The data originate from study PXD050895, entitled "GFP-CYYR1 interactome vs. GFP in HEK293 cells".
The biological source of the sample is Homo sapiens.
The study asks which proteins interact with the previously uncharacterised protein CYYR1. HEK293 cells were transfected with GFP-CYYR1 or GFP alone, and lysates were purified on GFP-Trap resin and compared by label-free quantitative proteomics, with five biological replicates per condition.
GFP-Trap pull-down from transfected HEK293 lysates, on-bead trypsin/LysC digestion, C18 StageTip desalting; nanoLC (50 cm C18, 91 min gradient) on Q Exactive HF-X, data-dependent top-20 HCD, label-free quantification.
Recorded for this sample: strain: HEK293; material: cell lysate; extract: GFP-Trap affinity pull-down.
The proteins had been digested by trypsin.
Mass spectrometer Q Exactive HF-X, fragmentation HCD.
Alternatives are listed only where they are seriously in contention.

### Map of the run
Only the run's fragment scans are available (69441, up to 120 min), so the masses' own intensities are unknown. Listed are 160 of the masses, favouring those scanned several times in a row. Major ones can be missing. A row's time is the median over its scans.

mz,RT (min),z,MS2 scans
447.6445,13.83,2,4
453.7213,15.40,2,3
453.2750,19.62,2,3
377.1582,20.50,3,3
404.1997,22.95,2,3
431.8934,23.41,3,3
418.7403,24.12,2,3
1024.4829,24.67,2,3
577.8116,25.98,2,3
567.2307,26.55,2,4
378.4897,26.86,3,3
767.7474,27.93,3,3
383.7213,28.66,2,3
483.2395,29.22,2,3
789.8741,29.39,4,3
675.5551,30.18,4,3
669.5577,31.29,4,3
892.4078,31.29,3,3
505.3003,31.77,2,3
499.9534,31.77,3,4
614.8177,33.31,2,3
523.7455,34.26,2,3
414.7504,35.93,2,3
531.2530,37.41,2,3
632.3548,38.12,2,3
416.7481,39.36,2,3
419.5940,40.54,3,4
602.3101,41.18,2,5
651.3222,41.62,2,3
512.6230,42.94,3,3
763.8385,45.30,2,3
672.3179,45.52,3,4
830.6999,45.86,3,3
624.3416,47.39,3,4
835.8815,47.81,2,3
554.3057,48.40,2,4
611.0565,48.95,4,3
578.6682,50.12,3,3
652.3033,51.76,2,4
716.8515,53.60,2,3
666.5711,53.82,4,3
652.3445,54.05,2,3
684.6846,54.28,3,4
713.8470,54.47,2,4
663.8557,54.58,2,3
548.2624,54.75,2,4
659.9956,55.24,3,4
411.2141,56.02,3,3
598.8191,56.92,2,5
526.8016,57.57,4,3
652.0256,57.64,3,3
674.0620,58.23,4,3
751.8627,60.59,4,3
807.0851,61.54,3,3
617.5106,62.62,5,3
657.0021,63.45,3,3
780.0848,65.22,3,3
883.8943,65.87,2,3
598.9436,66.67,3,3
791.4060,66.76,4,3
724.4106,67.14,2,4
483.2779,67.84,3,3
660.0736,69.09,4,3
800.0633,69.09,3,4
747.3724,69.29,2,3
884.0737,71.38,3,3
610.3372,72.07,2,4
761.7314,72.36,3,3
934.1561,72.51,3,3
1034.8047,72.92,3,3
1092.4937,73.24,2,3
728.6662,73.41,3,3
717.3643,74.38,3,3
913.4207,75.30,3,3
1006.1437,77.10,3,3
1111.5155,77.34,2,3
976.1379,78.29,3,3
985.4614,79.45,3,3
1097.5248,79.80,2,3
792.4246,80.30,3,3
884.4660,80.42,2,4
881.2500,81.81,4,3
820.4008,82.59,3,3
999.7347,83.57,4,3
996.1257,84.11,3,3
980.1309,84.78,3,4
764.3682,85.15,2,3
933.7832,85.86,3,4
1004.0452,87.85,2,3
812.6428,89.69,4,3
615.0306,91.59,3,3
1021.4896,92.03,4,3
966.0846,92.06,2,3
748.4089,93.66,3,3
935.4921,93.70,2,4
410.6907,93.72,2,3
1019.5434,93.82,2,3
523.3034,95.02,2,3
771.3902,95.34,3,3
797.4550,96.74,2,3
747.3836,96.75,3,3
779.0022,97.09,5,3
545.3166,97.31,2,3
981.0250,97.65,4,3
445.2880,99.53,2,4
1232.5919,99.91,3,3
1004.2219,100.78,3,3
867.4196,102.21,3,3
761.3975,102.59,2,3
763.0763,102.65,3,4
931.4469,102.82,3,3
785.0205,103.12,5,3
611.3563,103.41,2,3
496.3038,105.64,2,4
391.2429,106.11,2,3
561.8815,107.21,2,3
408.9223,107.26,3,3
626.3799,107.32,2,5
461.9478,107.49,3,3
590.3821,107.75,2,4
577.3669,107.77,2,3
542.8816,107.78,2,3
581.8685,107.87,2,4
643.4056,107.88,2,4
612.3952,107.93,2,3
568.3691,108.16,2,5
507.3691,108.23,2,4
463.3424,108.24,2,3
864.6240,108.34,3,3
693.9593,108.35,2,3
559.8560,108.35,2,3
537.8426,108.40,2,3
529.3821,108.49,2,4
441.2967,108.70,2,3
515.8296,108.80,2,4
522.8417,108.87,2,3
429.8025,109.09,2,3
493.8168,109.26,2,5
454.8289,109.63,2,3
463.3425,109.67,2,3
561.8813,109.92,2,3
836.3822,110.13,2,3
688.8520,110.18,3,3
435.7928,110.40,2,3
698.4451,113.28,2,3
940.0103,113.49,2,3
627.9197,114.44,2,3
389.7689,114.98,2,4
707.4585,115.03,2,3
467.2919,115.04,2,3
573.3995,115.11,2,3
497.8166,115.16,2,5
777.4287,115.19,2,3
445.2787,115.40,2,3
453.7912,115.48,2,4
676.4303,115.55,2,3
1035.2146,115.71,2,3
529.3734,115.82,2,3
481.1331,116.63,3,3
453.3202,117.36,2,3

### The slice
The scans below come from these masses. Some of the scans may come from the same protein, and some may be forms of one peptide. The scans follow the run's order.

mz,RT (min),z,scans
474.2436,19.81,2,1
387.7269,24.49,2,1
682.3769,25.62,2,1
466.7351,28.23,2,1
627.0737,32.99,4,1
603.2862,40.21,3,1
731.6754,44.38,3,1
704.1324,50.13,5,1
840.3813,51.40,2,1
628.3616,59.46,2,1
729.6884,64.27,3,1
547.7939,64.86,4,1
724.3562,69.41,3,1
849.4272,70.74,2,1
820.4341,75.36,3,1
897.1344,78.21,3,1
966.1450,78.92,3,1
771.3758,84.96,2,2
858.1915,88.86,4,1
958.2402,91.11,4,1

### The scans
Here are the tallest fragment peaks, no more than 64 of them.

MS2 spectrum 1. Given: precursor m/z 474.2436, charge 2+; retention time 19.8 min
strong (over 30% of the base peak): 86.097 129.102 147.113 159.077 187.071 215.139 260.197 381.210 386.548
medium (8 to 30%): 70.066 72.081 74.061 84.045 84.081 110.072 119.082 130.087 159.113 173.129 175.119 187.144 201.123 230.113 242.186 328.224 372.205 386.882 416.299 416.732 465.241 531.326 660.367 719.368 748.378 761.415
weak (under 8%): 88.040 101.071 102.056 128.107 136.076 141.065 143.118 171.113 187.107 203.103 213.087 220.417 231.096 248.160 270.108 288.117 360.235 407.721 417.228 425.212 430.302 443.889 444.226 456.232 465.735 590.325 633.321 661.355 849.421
Peak identities:
147.113	y1+
416.299	y3+
531.326	y4+
660.367	y5+
761.415	y6+
381.210	y6++
416.732	y7++
187.071	b2+
288.117	b3+
129.102	y1-H2O+
130.087	y1-NH3+
372.205	y6-H2O++
407.721	y7-H2O++
270.108	b3-H2O+
88.040	a1+
159.077	a2+
465.241	precursor-H2O++
465.735	precursor-NH3++
74.061	imm. T
84.045	imm. E-H2O
84.081	imm. K-NH3
86.097	imm. L/I
102.056	imm. E
Potential peptides: {"DATEDLRK": "98%"}

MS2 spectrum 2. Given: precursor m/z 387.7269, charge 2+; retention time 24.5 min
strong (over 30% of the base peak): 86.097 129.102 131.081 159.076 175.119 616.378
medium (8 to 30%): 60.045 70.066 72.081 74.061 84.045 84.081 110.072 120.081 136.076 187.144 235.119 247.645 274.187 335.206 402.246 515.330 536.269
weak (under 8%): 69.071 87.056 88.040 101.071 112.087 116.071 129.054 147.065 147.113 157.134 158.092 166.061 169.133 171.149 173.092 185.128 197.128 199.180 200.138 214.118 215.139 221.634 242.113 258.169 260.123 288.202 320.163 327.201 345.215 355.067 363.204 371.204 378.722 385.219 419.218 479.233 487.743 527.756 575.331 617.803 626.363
Peak identities:
175.119	y1+
274.187	y2+
402.246	y3+
515.330	y4+
258.169	y4++
616.378	y5+
159.076	b2+
260.123	b3+
158.092	y1-NH3+
385.219	y3-NH3+
335.206	y6-H2O++
242.113	b3-H2O+
60.045	a1+
131.081	a2+
378.722	precursor-H2O++
173.092	AT internal
187.144	TL-CO internal
197.128	TL-H2O internal
215.139	TL internal
72.081	imm. V
74.061	imm. T
84.045	imm. Q-NH3
86.097	imm. L/I
101.071	imm. Q
112.087	imm. R-NH3
Potential peptides: {"SATLQVR": "99%"}

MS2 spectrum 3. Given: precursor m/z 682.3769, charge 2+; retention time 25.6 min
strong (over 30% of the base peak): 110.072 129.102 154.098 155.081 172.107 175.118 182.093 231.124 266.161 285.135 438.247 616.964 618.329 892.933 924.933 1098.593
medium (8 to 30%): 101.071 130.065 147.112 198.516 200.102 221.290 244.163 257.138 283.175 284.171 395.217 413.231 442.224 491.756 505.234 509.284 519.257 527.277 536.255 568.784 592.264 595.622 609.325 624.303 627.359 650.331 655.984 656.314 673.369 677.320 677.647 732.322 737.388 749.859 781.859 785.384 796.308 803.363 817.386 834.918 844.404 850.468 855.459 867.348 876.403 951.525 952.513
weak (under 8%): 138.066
Peak identities:
147.112	y1+
284.171	y2+
438.247	y4+
509.284	y5+
624.303	y6+
737.388	y7+
850.468	y8+
951.525	y9+
1098.593	y10+
618.329	y11++
266.161	b2+
413.231	b3+
627.359	b5+
855.459	b7+
609.325	b11++
129.102	y1-H2O+
395.217	b3-H2O+
673.369	precursor-H2O++
110.072	imm. H
Potential peptides: {"KHFTILDAPGHK": "99%"}

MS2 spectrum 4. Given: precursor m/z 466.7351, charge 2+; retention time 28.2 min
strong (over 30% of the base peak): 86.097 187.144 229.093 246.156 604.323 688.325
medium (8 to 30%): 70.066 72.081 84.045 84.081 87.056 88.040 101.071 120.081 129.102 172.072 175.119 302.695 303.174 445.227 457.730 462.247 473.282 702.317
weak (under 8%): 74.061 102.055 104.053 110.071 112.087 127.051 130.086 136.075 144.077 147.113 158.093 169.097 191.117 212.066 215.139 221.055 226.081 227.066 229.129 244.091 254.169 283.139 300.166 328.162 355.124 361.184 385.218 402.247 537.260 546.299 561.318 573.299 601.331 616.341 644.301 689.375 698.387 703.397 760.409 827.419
Peak identities:
175.119	y1+
246.156	y2+
462.247	y4+
561.318	y5+
689.375	y6+
244.091	b2+
158.093	y1-NH3+
229.129	y2-NH3+
445.227	y4-NH3+
226.081	b2-H2O+
227.066	b2-NH3+
355.124	b3-NH3+
101.071	a1+
457.730	precursor-H2O++
72.081	imm. V
84.045	imm. Q-NH3
86.097	imm. L/I
88.040	imm. D
112.087	imm. R-NH3
Potential peptides: {"QDQVCIAR": "99%"}

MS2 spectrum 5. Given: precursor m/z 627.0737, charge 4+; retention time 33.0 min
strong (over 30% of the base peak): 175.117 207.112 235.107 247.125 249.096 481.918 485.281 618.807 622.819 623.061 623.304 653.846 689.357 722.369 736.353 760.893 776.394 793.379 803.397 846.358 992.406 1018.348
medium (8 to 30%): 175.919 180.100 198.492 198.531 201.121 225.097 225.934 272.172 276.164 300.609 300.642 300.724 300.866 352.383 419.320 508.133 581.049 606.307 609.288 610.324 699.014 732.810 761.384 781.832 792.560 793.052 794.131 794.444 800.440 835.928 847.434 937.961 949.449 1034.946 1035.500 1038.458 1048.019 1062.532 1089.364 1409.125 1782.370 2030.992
Peak identities:
175.117	y1+
610.324	y10++
653.846	y11++
722.369	y12++
481.918	y12+++
835.928	y14++
937.961	y16++
1048.019	y18++
699.014	y18+++
793.052	y21+++
949.449	b9+
1062.532	b10+
622.819	precursor-NH3++++
Potential peptides: {"KGPQGYGFNLHSDKSRPGQYIR": "90%"}

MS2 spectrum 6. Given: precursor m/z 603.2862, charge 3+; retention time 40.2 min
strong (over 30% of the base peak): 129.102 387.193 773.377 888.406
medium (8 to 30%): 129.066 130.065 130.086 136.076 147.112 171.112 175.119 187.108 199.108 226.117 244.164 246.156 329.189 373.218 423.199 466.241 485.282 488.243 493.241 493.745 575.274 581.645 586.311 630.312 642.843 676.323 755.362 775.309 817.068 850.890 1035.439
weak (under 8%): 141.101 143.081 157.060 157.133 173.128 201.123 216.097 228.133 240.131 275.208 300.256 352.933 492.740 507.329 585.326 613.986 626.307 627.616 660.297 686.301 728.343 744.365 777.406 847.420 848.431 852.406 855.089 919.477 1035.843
Peak identities:
175.119	y1+
373.218	y3+
488.243	y4+
575.274	y5+
676.323	y6+
773.377	y7+
387.193	y7++
660.297	b6+
775.309	b7+
888.406	b8+
755.362	y7-H2O+
226.117	b2-NH3+
Potential peptides: {"KNSSQDDLFPTSDTPR": "99%"}

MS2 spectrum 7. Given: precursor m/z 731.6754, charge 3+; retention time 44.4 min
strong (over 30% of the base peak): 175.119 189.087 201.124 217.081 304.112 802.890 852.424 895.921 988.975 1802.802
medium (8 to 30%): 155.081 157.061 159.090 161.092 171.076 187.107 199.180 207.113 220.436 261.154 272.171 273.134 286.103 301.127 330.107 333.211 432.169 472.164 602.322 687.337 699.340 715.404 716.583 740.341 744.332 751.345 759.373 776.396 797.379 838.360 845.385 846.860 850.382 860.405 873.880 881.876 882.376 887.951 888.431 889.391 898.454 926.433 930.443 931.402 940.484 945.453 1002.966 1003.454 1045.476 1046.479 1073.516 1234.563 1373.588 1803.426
Peak identities:
175.119	y1+
926.433	y7+
1073.516	y8+
751.345	y12++
845.385	y14++
895.921	y15++
945.453	y16++
1002.966	y17++
1046.479	y18++
189.087	b2+
304.112	b3+
171.076	b2-H2O+
286.103	b3-H2O+
860.405	b9-NH3+
161.092	a2+
Potential peptides: {"TSDVTSTKGNEFEDYCLKR": "99%"}

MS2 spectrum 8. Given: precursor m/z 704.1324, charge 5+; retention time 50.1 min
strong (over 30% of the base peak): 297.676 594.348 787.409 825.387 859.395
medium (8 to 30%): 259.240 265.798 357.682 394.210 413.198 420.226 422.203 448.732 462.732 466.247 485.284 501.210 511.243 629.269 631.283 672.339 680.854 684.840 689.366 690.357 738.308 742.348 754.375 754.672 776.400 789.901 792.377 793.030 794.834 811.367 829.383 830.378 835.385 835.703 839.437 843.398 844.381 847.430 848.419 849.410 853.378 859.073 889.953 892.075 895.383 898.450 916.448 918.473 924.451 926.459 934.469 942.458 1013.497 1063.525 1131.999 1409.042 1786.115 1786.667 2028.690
Peak identities:
594.348	y5+
297.676	y5++
754.672	y20+++
792.377	y21+++
835.385	y22+++
859.073	y23+++
892.075	y24+++
501.210	b4+
629.269	b5+
742.348	b6+
843.398	b7+
422.203	b7++
942.458	b8+
1013.497	b9+
825.387	b7-H2O+
413.198	b7-H2O++
924.451	b8-H2O+
462.732	b8-H2O++
Potential peptides: {"AYHEQLTVAEITNACFEPANQM(ox)VKCDPRHGK": "90%"}

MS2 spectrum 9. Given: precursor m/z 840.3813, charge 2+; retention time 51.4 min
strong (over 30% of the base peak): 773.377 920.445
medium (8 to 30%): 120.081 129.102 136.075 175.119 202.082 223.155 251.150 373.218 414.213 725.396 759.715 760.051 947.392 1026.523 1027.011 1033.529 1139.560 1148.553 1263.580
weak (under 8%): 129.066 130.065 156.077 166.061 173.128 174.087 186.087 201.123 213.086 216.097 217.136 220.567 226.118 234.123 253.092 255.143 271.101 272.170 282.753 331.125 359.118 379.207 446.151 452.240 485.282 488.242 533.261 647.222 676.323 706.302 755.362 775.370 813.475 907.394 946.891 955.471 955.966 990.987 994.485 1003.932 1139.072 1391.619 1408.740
Against scan 6, the neutral mass is about 128.09 Da lighter. Recurring here: that scan's y1+, y3+, y4+, y6+ and y7+. Shifted by that mass: that scan's b7+ to 647.222 (b6+ here).
Peak identities:
175.119	y1+
272.170	y2+
373.218	y3+
488.242	y4+
676.323	y6+
773.377	y7+
920.445	y8+
1033.529	y9+
1148.553	y10+
1263.580	y11+
202.082	b2+
647.222	b6+
255.143	y2-NH3+
755.362	y7-H2O+
271.101	b3-H2O+
174.087	a2+
216.097	SQ internal
331.125	SQD internal
359.118	QDD internal
446.151	SQDD internal
120.081	imm. F
Potential peptides: {"NSSQDDLFPTSDTPR": "99%"}

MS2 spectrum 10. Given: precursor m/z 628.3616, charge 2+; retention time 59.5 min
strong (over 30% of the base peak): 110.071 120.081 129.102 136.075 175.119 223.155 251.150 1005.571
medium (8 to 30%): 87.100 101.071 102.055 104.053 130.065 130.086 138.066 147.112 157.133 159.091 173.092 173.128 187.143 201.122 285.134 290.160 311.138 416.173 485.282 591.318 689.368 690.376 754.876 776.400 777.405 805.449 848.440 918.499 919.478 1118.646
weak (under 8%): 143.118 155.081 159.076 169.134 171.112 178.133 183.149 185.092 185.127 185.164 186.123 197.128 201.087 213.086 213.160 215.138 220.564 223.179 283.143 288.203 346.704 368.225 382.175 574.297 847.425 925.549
Peak identities:
175.119	y1+
591.318	y5+
805.449	y7+
1005.571	y9+
1118.646	y10+
251.150	b2+
574.297	y5-NH3+
223.155	a2+
155.081	AT-H2O internal
173.092	AT internal
173.128	IS-CO internal
187.143	LT-CO internal
197.128	LT-H2O internal
201.122	IS internal
215.138	LT internal
110.071	imm. H
120.081	imm. F
Potential peptides: {"HISLTLPATFR": "99%"}

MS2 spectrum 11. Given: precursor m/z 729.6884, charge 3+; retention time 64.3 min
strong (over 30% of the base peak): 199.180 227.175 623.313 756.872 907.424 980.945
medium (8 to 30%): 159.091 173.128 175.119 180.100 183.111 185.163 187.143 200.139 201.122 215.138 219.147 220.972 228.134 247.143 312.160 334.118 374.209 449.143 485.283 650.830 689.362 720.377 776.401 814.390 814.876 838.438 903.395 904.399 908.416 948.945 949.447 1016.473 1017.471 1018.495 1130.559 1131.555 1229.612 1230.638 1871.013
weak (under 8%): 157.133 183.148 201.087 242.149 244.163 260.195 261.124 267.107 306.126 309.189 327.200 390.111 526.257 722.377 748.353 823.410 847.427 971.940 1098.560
Peak identities:
175.119	y1+
526.257	y4+
623.313	y5+
312.160	y5++
722.377	y6+
650.830	y11++
756.872	y13++
814.390	y14++
907.424	y15++
980.945	y16++
227.175	b2+
374.209	b3+
748.353	y13-NH3++
948.945	y16-CH4SO++
971.940	y16-H2O++
199.180	a2+
173.128	TV-CO internal
183.111	TV-H2O internal
201.122	TV internal
261.124	IM(ox) internal
159.091	imm. W
949.447	y16-CH4SO++ M+1
Potential peptides: {"LIM(ox)WDPDRYGTTVPYTSR": "99%"}

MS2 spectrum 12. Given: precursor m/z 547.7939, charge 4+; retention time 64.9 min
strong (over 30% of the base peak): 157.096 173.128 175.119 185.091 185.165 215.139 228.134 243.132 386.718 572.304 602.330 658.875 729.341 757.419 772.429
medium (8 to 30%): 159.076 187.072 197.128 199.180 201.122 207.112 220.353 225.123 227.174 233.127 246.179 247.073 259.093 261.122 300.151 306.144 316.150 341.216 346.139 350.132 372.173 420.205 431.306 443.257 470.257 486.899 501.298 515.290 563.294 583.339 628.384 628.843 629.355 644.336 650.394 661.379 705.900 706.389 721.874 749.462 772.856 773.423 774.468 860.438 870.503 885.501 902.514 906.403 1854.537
Peak identities:
431.306	y3+
772.429	y6+
386.718	y6++
885.501	y7+
443.257	y7++
572.304	y9++
628.843	y10++
721.874	y12++
228.134	b2+
341.216	b3+
470.257	b4+
583.339	b5+
563.294	y9-H2O++
300.151	GEL internal
350.132	YGE internal
372.173	ELE internal
Potential peptides: {"LNLELYGELEELPEDKRK": "99%"}
Probable co-eluting peptide: ISRGTIEILSDVQLIKTGDK [z=4] - b2+ 201.122, y4+ 420.205, b5+ 515.290, b7+ 757.419, y7+ 774.468, b8+ 870.503

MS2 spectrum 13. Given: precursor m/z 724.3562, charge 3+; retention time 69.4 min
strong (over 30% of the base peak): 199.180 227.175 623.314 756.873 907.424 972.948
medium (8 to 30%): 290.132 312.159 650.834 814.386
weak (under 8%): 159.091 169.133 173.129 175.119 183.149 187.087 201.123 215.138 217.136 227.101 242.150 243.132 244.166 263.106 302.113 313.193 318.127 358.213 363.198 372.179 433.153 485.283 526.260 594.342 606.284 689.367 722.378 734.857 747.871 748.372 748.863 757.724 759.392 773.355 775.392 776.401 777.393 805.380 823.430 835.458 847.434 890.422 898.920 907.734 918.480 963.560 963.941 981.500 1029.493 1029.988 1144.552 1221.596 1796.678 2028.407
Compared with scan 11, the neutral mass is about 16.00 Da lighter. Shared peaks include that scan's y4+, y5+, y5++, y6+, y11++, y13++, y14++ and y15++. Shifted by that mass, divided by the ion's charge: that scan's b3+ to 358.213, y16++ to 972.948.
Peak identities:
175.119	y1+
363.198	y3+
526.260	y4+
623.314	y5+
312.159	y5++
722.378	y6+
823.430	y7+
981.500	y9+
1144.552	y10+
650.834	y11++
756.873	y13++
814.386	y14++
907.424	y15++
972.948	y16++
1029.493	y17++
227.175	b2+
358.213	b3+
606.284	y5-NH3+
747.871	y13-H2O++
805.380	y14-H2O++
898.920	y15-NH3++
963.941	y16-H2O++
199.180	a2+
173.129	TV-CO internal
201.123	TV internal
290.132	MW-CO internal
302.113	WD internal
318.127	MW internal
433.153	MWD internal
159.091	imm. W
748.372	y13-H2O++ M+1
1029.988	y17++ M+1
Potential peptides: {"LIMWDPDRYGTTVPYTSR": "99%"}

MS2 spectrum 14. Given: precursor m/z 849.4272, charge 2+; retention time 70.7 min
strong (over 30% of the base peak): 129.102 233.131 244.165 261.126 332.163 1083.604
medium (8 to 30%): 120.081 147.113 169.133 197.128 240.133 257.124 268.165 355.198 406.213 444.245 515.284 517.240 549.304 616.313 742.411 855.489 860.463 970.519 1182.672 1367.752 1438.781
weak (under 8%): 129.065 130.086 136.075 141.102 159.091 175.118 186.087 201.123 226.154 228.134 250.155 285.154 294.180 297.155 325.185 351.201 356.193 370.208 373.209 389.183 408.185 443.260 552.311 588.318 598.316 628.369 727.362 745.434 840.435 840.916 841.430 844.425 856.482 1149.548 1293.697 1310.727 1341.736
Peak identities:
147.113	y1+
294.180	y2+
351.201	y3+
549.304	y5+
745.434	b6+
860.463	b7+
1149.548	b9+
129.102	y1-H2O+
130.086	y1-NH3+
840.916	precursor-NH3++
120.081	imm. F
159.091	imm. W
Potential peptides: {"RTIQFVDWCPTGFK": "90%"}
Probable co-eluting peptide: M(ox)IAGQVLDINLAAEPK [z=2] - y2+ 244.165, b2+ 261.126, b3+ 332.163, y3+ 373.209, b4+ 389.183, y4+ 444.245, y5+ 515.284, b5+ 517.240, b6+ 616.313, y6+ 628.369, y7+ 742.411, b8+ 844.425, y8+ 855.489, y9+ 970.519, y10+ 1083.604, y11+ 1182.672, y12+ 1310.727, y13+ 1367.752, y14+ 1438.781

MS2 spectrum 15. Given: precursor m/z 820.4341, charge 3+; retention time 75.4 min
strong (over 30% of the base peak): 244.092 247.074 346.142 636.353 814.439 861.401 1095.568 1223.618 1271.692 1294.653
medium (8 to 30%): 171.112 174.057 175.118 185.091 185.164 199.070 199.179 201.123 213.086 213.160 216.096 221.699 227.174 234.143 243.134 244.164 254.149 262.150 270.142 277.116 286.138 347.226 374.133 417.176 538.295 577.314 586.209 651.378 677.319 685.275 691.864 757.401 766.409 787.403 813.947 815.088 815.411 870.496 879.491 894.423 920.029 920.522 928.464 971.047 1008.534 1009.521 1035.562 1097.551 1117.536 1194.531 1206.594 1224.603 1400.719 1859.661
Peak identities:
234.143	y2+
347.226	y3+
577.314	y5+
1271.692	y12+
636.353	y12++
1400.719	y13+
757.401	y14++
813.947	y15++
870.496	y16++
920.029	y17++
244.092	b2+
691.864	y13-H2O++
374.133	b3-NH3+
928.464	b8-H2O+
216.096	a2+
814.439	precursor-H2O+++
Potential peptides: {"QDFETVLLLEPGNKQAVTELSK": "90%"}
Probable co-eluting peptide: MDVAQSELDIYLSR [z=2] - y1+ 175.118, b2+ 247.074, y2+ 262.150, b3+ 346.142, b4+ 417.176, y4+ 538.295, y5+ 651.378, y6+ 766.409, y7+ 879.491, y8+ 1008.534, y9+ 1095.568, y10+ 1223.618, y11+ 1294.653

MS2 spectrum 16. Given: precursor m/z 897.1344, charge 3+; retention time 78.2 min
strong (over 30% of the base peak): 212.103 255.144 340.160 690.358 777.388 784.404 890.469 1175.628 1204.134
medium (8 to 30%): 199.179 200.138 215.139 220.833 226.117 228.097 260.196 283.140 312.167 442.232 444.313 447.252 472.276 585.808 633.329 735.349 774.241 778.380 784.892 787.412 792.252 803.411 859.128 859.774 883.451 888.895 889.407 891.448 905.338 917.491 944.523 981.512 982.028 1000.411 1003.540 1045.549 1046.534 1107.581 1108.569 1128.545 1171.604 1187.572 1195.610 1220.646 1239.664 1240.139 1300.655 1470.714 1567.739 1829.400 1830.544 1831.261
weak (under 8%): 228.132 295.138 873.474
Peak identities:
260.196	y2+
444.313	y4+
944.523	y9+
917.491	y16++
1045.549	y18++
1175.628	y20++
1204.134	y21++
1239.664	y22++
212.103	b3+
283.140	b4+
340.160	b5+
735.349	b14++
1195.610	y21-NH3++
255.144	a4+
312.167	a5+
891.448	precursor-NH3+++
226.117	GPA internal
Potential peptides: {"GGPAGPYQQSQRLELYAQATEALLK": "90%"}

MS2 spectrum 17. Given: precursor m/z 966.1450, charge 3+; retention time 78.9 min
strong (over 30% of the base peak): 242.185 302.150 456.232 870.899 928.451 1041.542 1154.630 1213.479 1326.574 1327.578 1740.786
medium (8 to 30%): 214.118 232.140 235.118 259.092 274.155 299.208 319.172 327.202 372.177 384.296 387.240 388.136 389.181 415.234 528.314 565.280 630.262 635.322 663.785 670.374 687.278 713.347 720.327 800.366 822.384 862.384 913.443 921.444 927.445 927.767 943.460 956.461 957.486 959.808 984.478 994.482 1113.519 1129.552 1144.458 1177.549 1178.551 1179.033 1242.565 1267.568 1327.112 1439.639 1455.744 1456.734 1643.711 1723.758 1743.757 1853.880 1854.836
Peak identities:
232.140	y2+
319.172	y3+
456.232	y4+
1178.551	y21++
242.185	b2+
299.208	b3+
670.374	b6+
928.451	b8+
1041.542	b9+
1154.630	b10+
1455.744	b13+
302.150	y3-NH3+
372.177	IEE internal
388.136	EEE internal
415.234	LPGF internal
528.314	PGFIL internal
Potential peptides: {"LKGIEEEEILPGFILCDPNNLCHSGR": "90%"}

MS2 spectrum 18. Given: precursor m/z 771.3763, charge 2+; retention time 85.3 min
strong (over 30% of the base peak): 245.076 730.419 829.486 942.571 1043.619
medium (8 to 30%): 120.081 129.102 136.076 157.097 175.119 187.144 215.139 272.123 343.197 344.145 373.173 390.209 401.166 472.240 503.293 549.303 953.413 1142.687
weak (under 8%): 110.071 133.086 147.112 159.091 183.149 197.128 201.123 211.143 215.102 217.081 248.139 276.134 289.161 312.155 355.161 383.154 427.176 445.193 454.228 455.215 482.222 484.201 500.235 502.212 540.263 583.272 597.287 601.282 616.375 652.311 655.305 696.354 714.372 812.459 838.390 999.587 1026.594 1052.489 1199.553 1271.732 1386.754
Peak identities:
147.112	y1+
549.303	y5+
652.311	y6+
838.390	y7+
953.413	y8+
1052.489	y9+
1199.553	y10+
215.139	b2+
343.197	b3+
129.102	y1-H2O+
655.305	y11-H2O++
197.128	b2-H2O+
187.144	a2+
120.081	imm. F
159.091	imm. W
Potential peptides: {"TIQFVDWCPTGFK": "99%"}
Probable co-eluting peptide: GVDEVTIVNILTNR [z=2] - b2+ 157.097, y1+ 175.119, b3+ 272.123, y2+ 289.161, y3+ 390.209, b4+ 401.166, b5+ 500.235, y4+ 503.293, b6+ 601.282, y5+ 616.375, y6+ 730.419, y7+ 829.486, y8+ 942.571, y9+ 1043.619, y10+ 1142.687, y11+ 1271.732, y12+ 1386.754

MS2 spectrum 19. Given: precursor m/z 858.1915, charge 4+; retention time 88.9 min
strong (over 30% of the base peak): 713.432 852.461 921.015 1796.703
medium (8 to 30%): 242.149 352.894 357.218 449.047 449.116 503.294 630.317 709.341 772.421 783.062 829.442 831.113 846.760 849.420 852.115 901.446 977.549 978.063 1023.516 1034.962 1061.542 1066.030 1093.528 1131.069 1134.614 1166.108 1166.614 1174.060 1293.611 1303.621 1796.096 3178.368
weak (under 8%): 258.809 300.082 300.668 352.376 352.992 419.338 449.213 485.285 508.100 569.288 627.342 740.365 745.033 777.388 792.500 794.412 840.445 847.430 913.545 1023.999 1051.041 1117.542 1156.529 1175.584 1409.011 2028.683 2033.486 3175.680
Peak identities:
503.294	y5+
713.432	y7+
357.218	y7++
913.545	y9+
1293.611	b11+
740.365	b12++
1066.030	b18++
485.285	y5-H2O+
Potential peptides: {"RELLM(ox)GIFEMGWEKPSPIQEESIPIALSGR": "30%", "RELLMGIFEM(ox)GWEKPSPIQEESIPIALSGR": "30%"}
The doubt is over which residue is modified.

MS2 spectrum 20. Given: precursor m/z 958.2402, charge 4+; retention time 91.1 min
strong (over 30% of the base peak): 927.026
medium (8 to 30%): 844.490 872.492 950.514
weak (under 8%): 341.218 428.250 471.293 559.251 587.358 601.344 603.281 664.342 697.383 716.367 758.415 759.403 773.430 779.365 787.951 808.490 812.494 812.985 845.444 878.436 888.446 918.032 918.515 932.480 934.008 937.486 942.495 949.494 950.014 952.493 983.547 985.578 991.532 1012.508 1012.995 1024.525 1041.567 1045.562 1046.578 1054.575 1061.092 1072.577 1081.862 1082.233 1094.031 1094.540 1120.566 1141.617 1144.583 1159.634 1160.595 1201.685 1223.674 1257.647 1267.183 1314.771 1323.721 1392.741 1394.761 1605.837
Peak identities:
587.358	y5+
759.403	y7+
888.446	y8+
1012.508	y18++
1094.031	y19++
1257.647	y22++
773.430	b6+
872.492	b7+
716.367	b12++
932.480	b16++
1160.595	b19++
1024.525	b26+++
1081.862	b28+++
1094.540	y19++ M+1
Potential peptides: {"FRLEQVVPAFQ(deam)DLVYGWNRHEVASVEGDPVIMK": "60%"}

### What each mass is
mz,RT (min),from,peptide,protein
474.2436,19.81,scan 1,DATEDLRK,TMED8
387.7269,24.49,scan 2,SATLQVR,NOB1
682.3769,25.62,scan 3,KHFTILDAPGHK,GSPT1 (or a close relative)
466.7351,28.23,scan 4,QDQVCIAR,GSPT1 (or a close relative)
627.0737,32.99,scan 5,KGPQGYGFNLHSDKSRPGQYIR,NHERF2
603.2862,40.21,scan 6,KNSSQDDLFPTSDTPR,RPAP3
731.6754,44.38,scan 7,TSDVTSTKGNEFEDYCLKR,DDX6
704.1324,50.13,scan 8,AYHEQLTVAEITNACFEPANQM(ox)VKCDPRHGK,TUBA1C
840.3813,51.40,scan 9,NSSQDDLFPTSDTPR,RPAP3
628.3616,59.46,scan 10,HISLTLPATFR,MVB12B
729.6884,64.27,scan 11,LIM(ox)WDPDRYGTTVPYTSR,MPP2
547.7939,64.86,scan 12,LNLELYGELEELPEDKRK,CCDC28A
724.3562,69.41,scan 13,LIMWDPDRYGTTVPYTSR,MPP2
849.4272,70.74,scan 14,RTIQFVDWCPTGFK,TUBA1C (or a close relative)
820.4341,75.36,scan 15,QDFETVLLLEPGNKQAVTELSK,RPAP3
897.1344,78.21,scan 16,GGPAGPYQQSQRLELYAQATEALLK,EARS2
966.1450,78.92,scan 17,LKGIEEEEILPGFILCDPNNLCHSGR,GSPT1
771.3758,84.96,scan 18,TIQFVDWCPTGFK,TUBA1C (or a close relative)
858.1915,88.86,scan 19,RELLM(ox)GIFEMGWEKPSPIQEESIPIALSGR (only a guess),"DDX6, if the peptide is right"
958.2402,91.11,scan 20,FRLEQVVPAFQ(deam)DLVYGWNRHEVASVEGDPVIMK (uncertain),"EARS2, if the peptide is right"

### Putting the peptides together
- Scans 3, 4 and 17: 3 peptides of Eukaryotic peptide chain release factor GTP-binding subunit ERF3A (GSPT1, P15170). These scans cover residues 152-163, 366-391 and 449-456 of its 499 residues. 2 of the peptides could also come from a close relative.
- Scans 6, 9 and 15: 3 peptides of RNA polymerase II-associated protein 3 (RPAP3, Q9H6T3). These scans cover residues 371-392 and 478-493 of its 665 residues.
- Scans 8, 14 and 18: 3 peptides of Tubulin alpha-1C chain (TUBA1C, Q9BQE3). These scans cover residues 281-311 and 339-352 of its 449 residues. 2 of the peptides could also come from a close relative.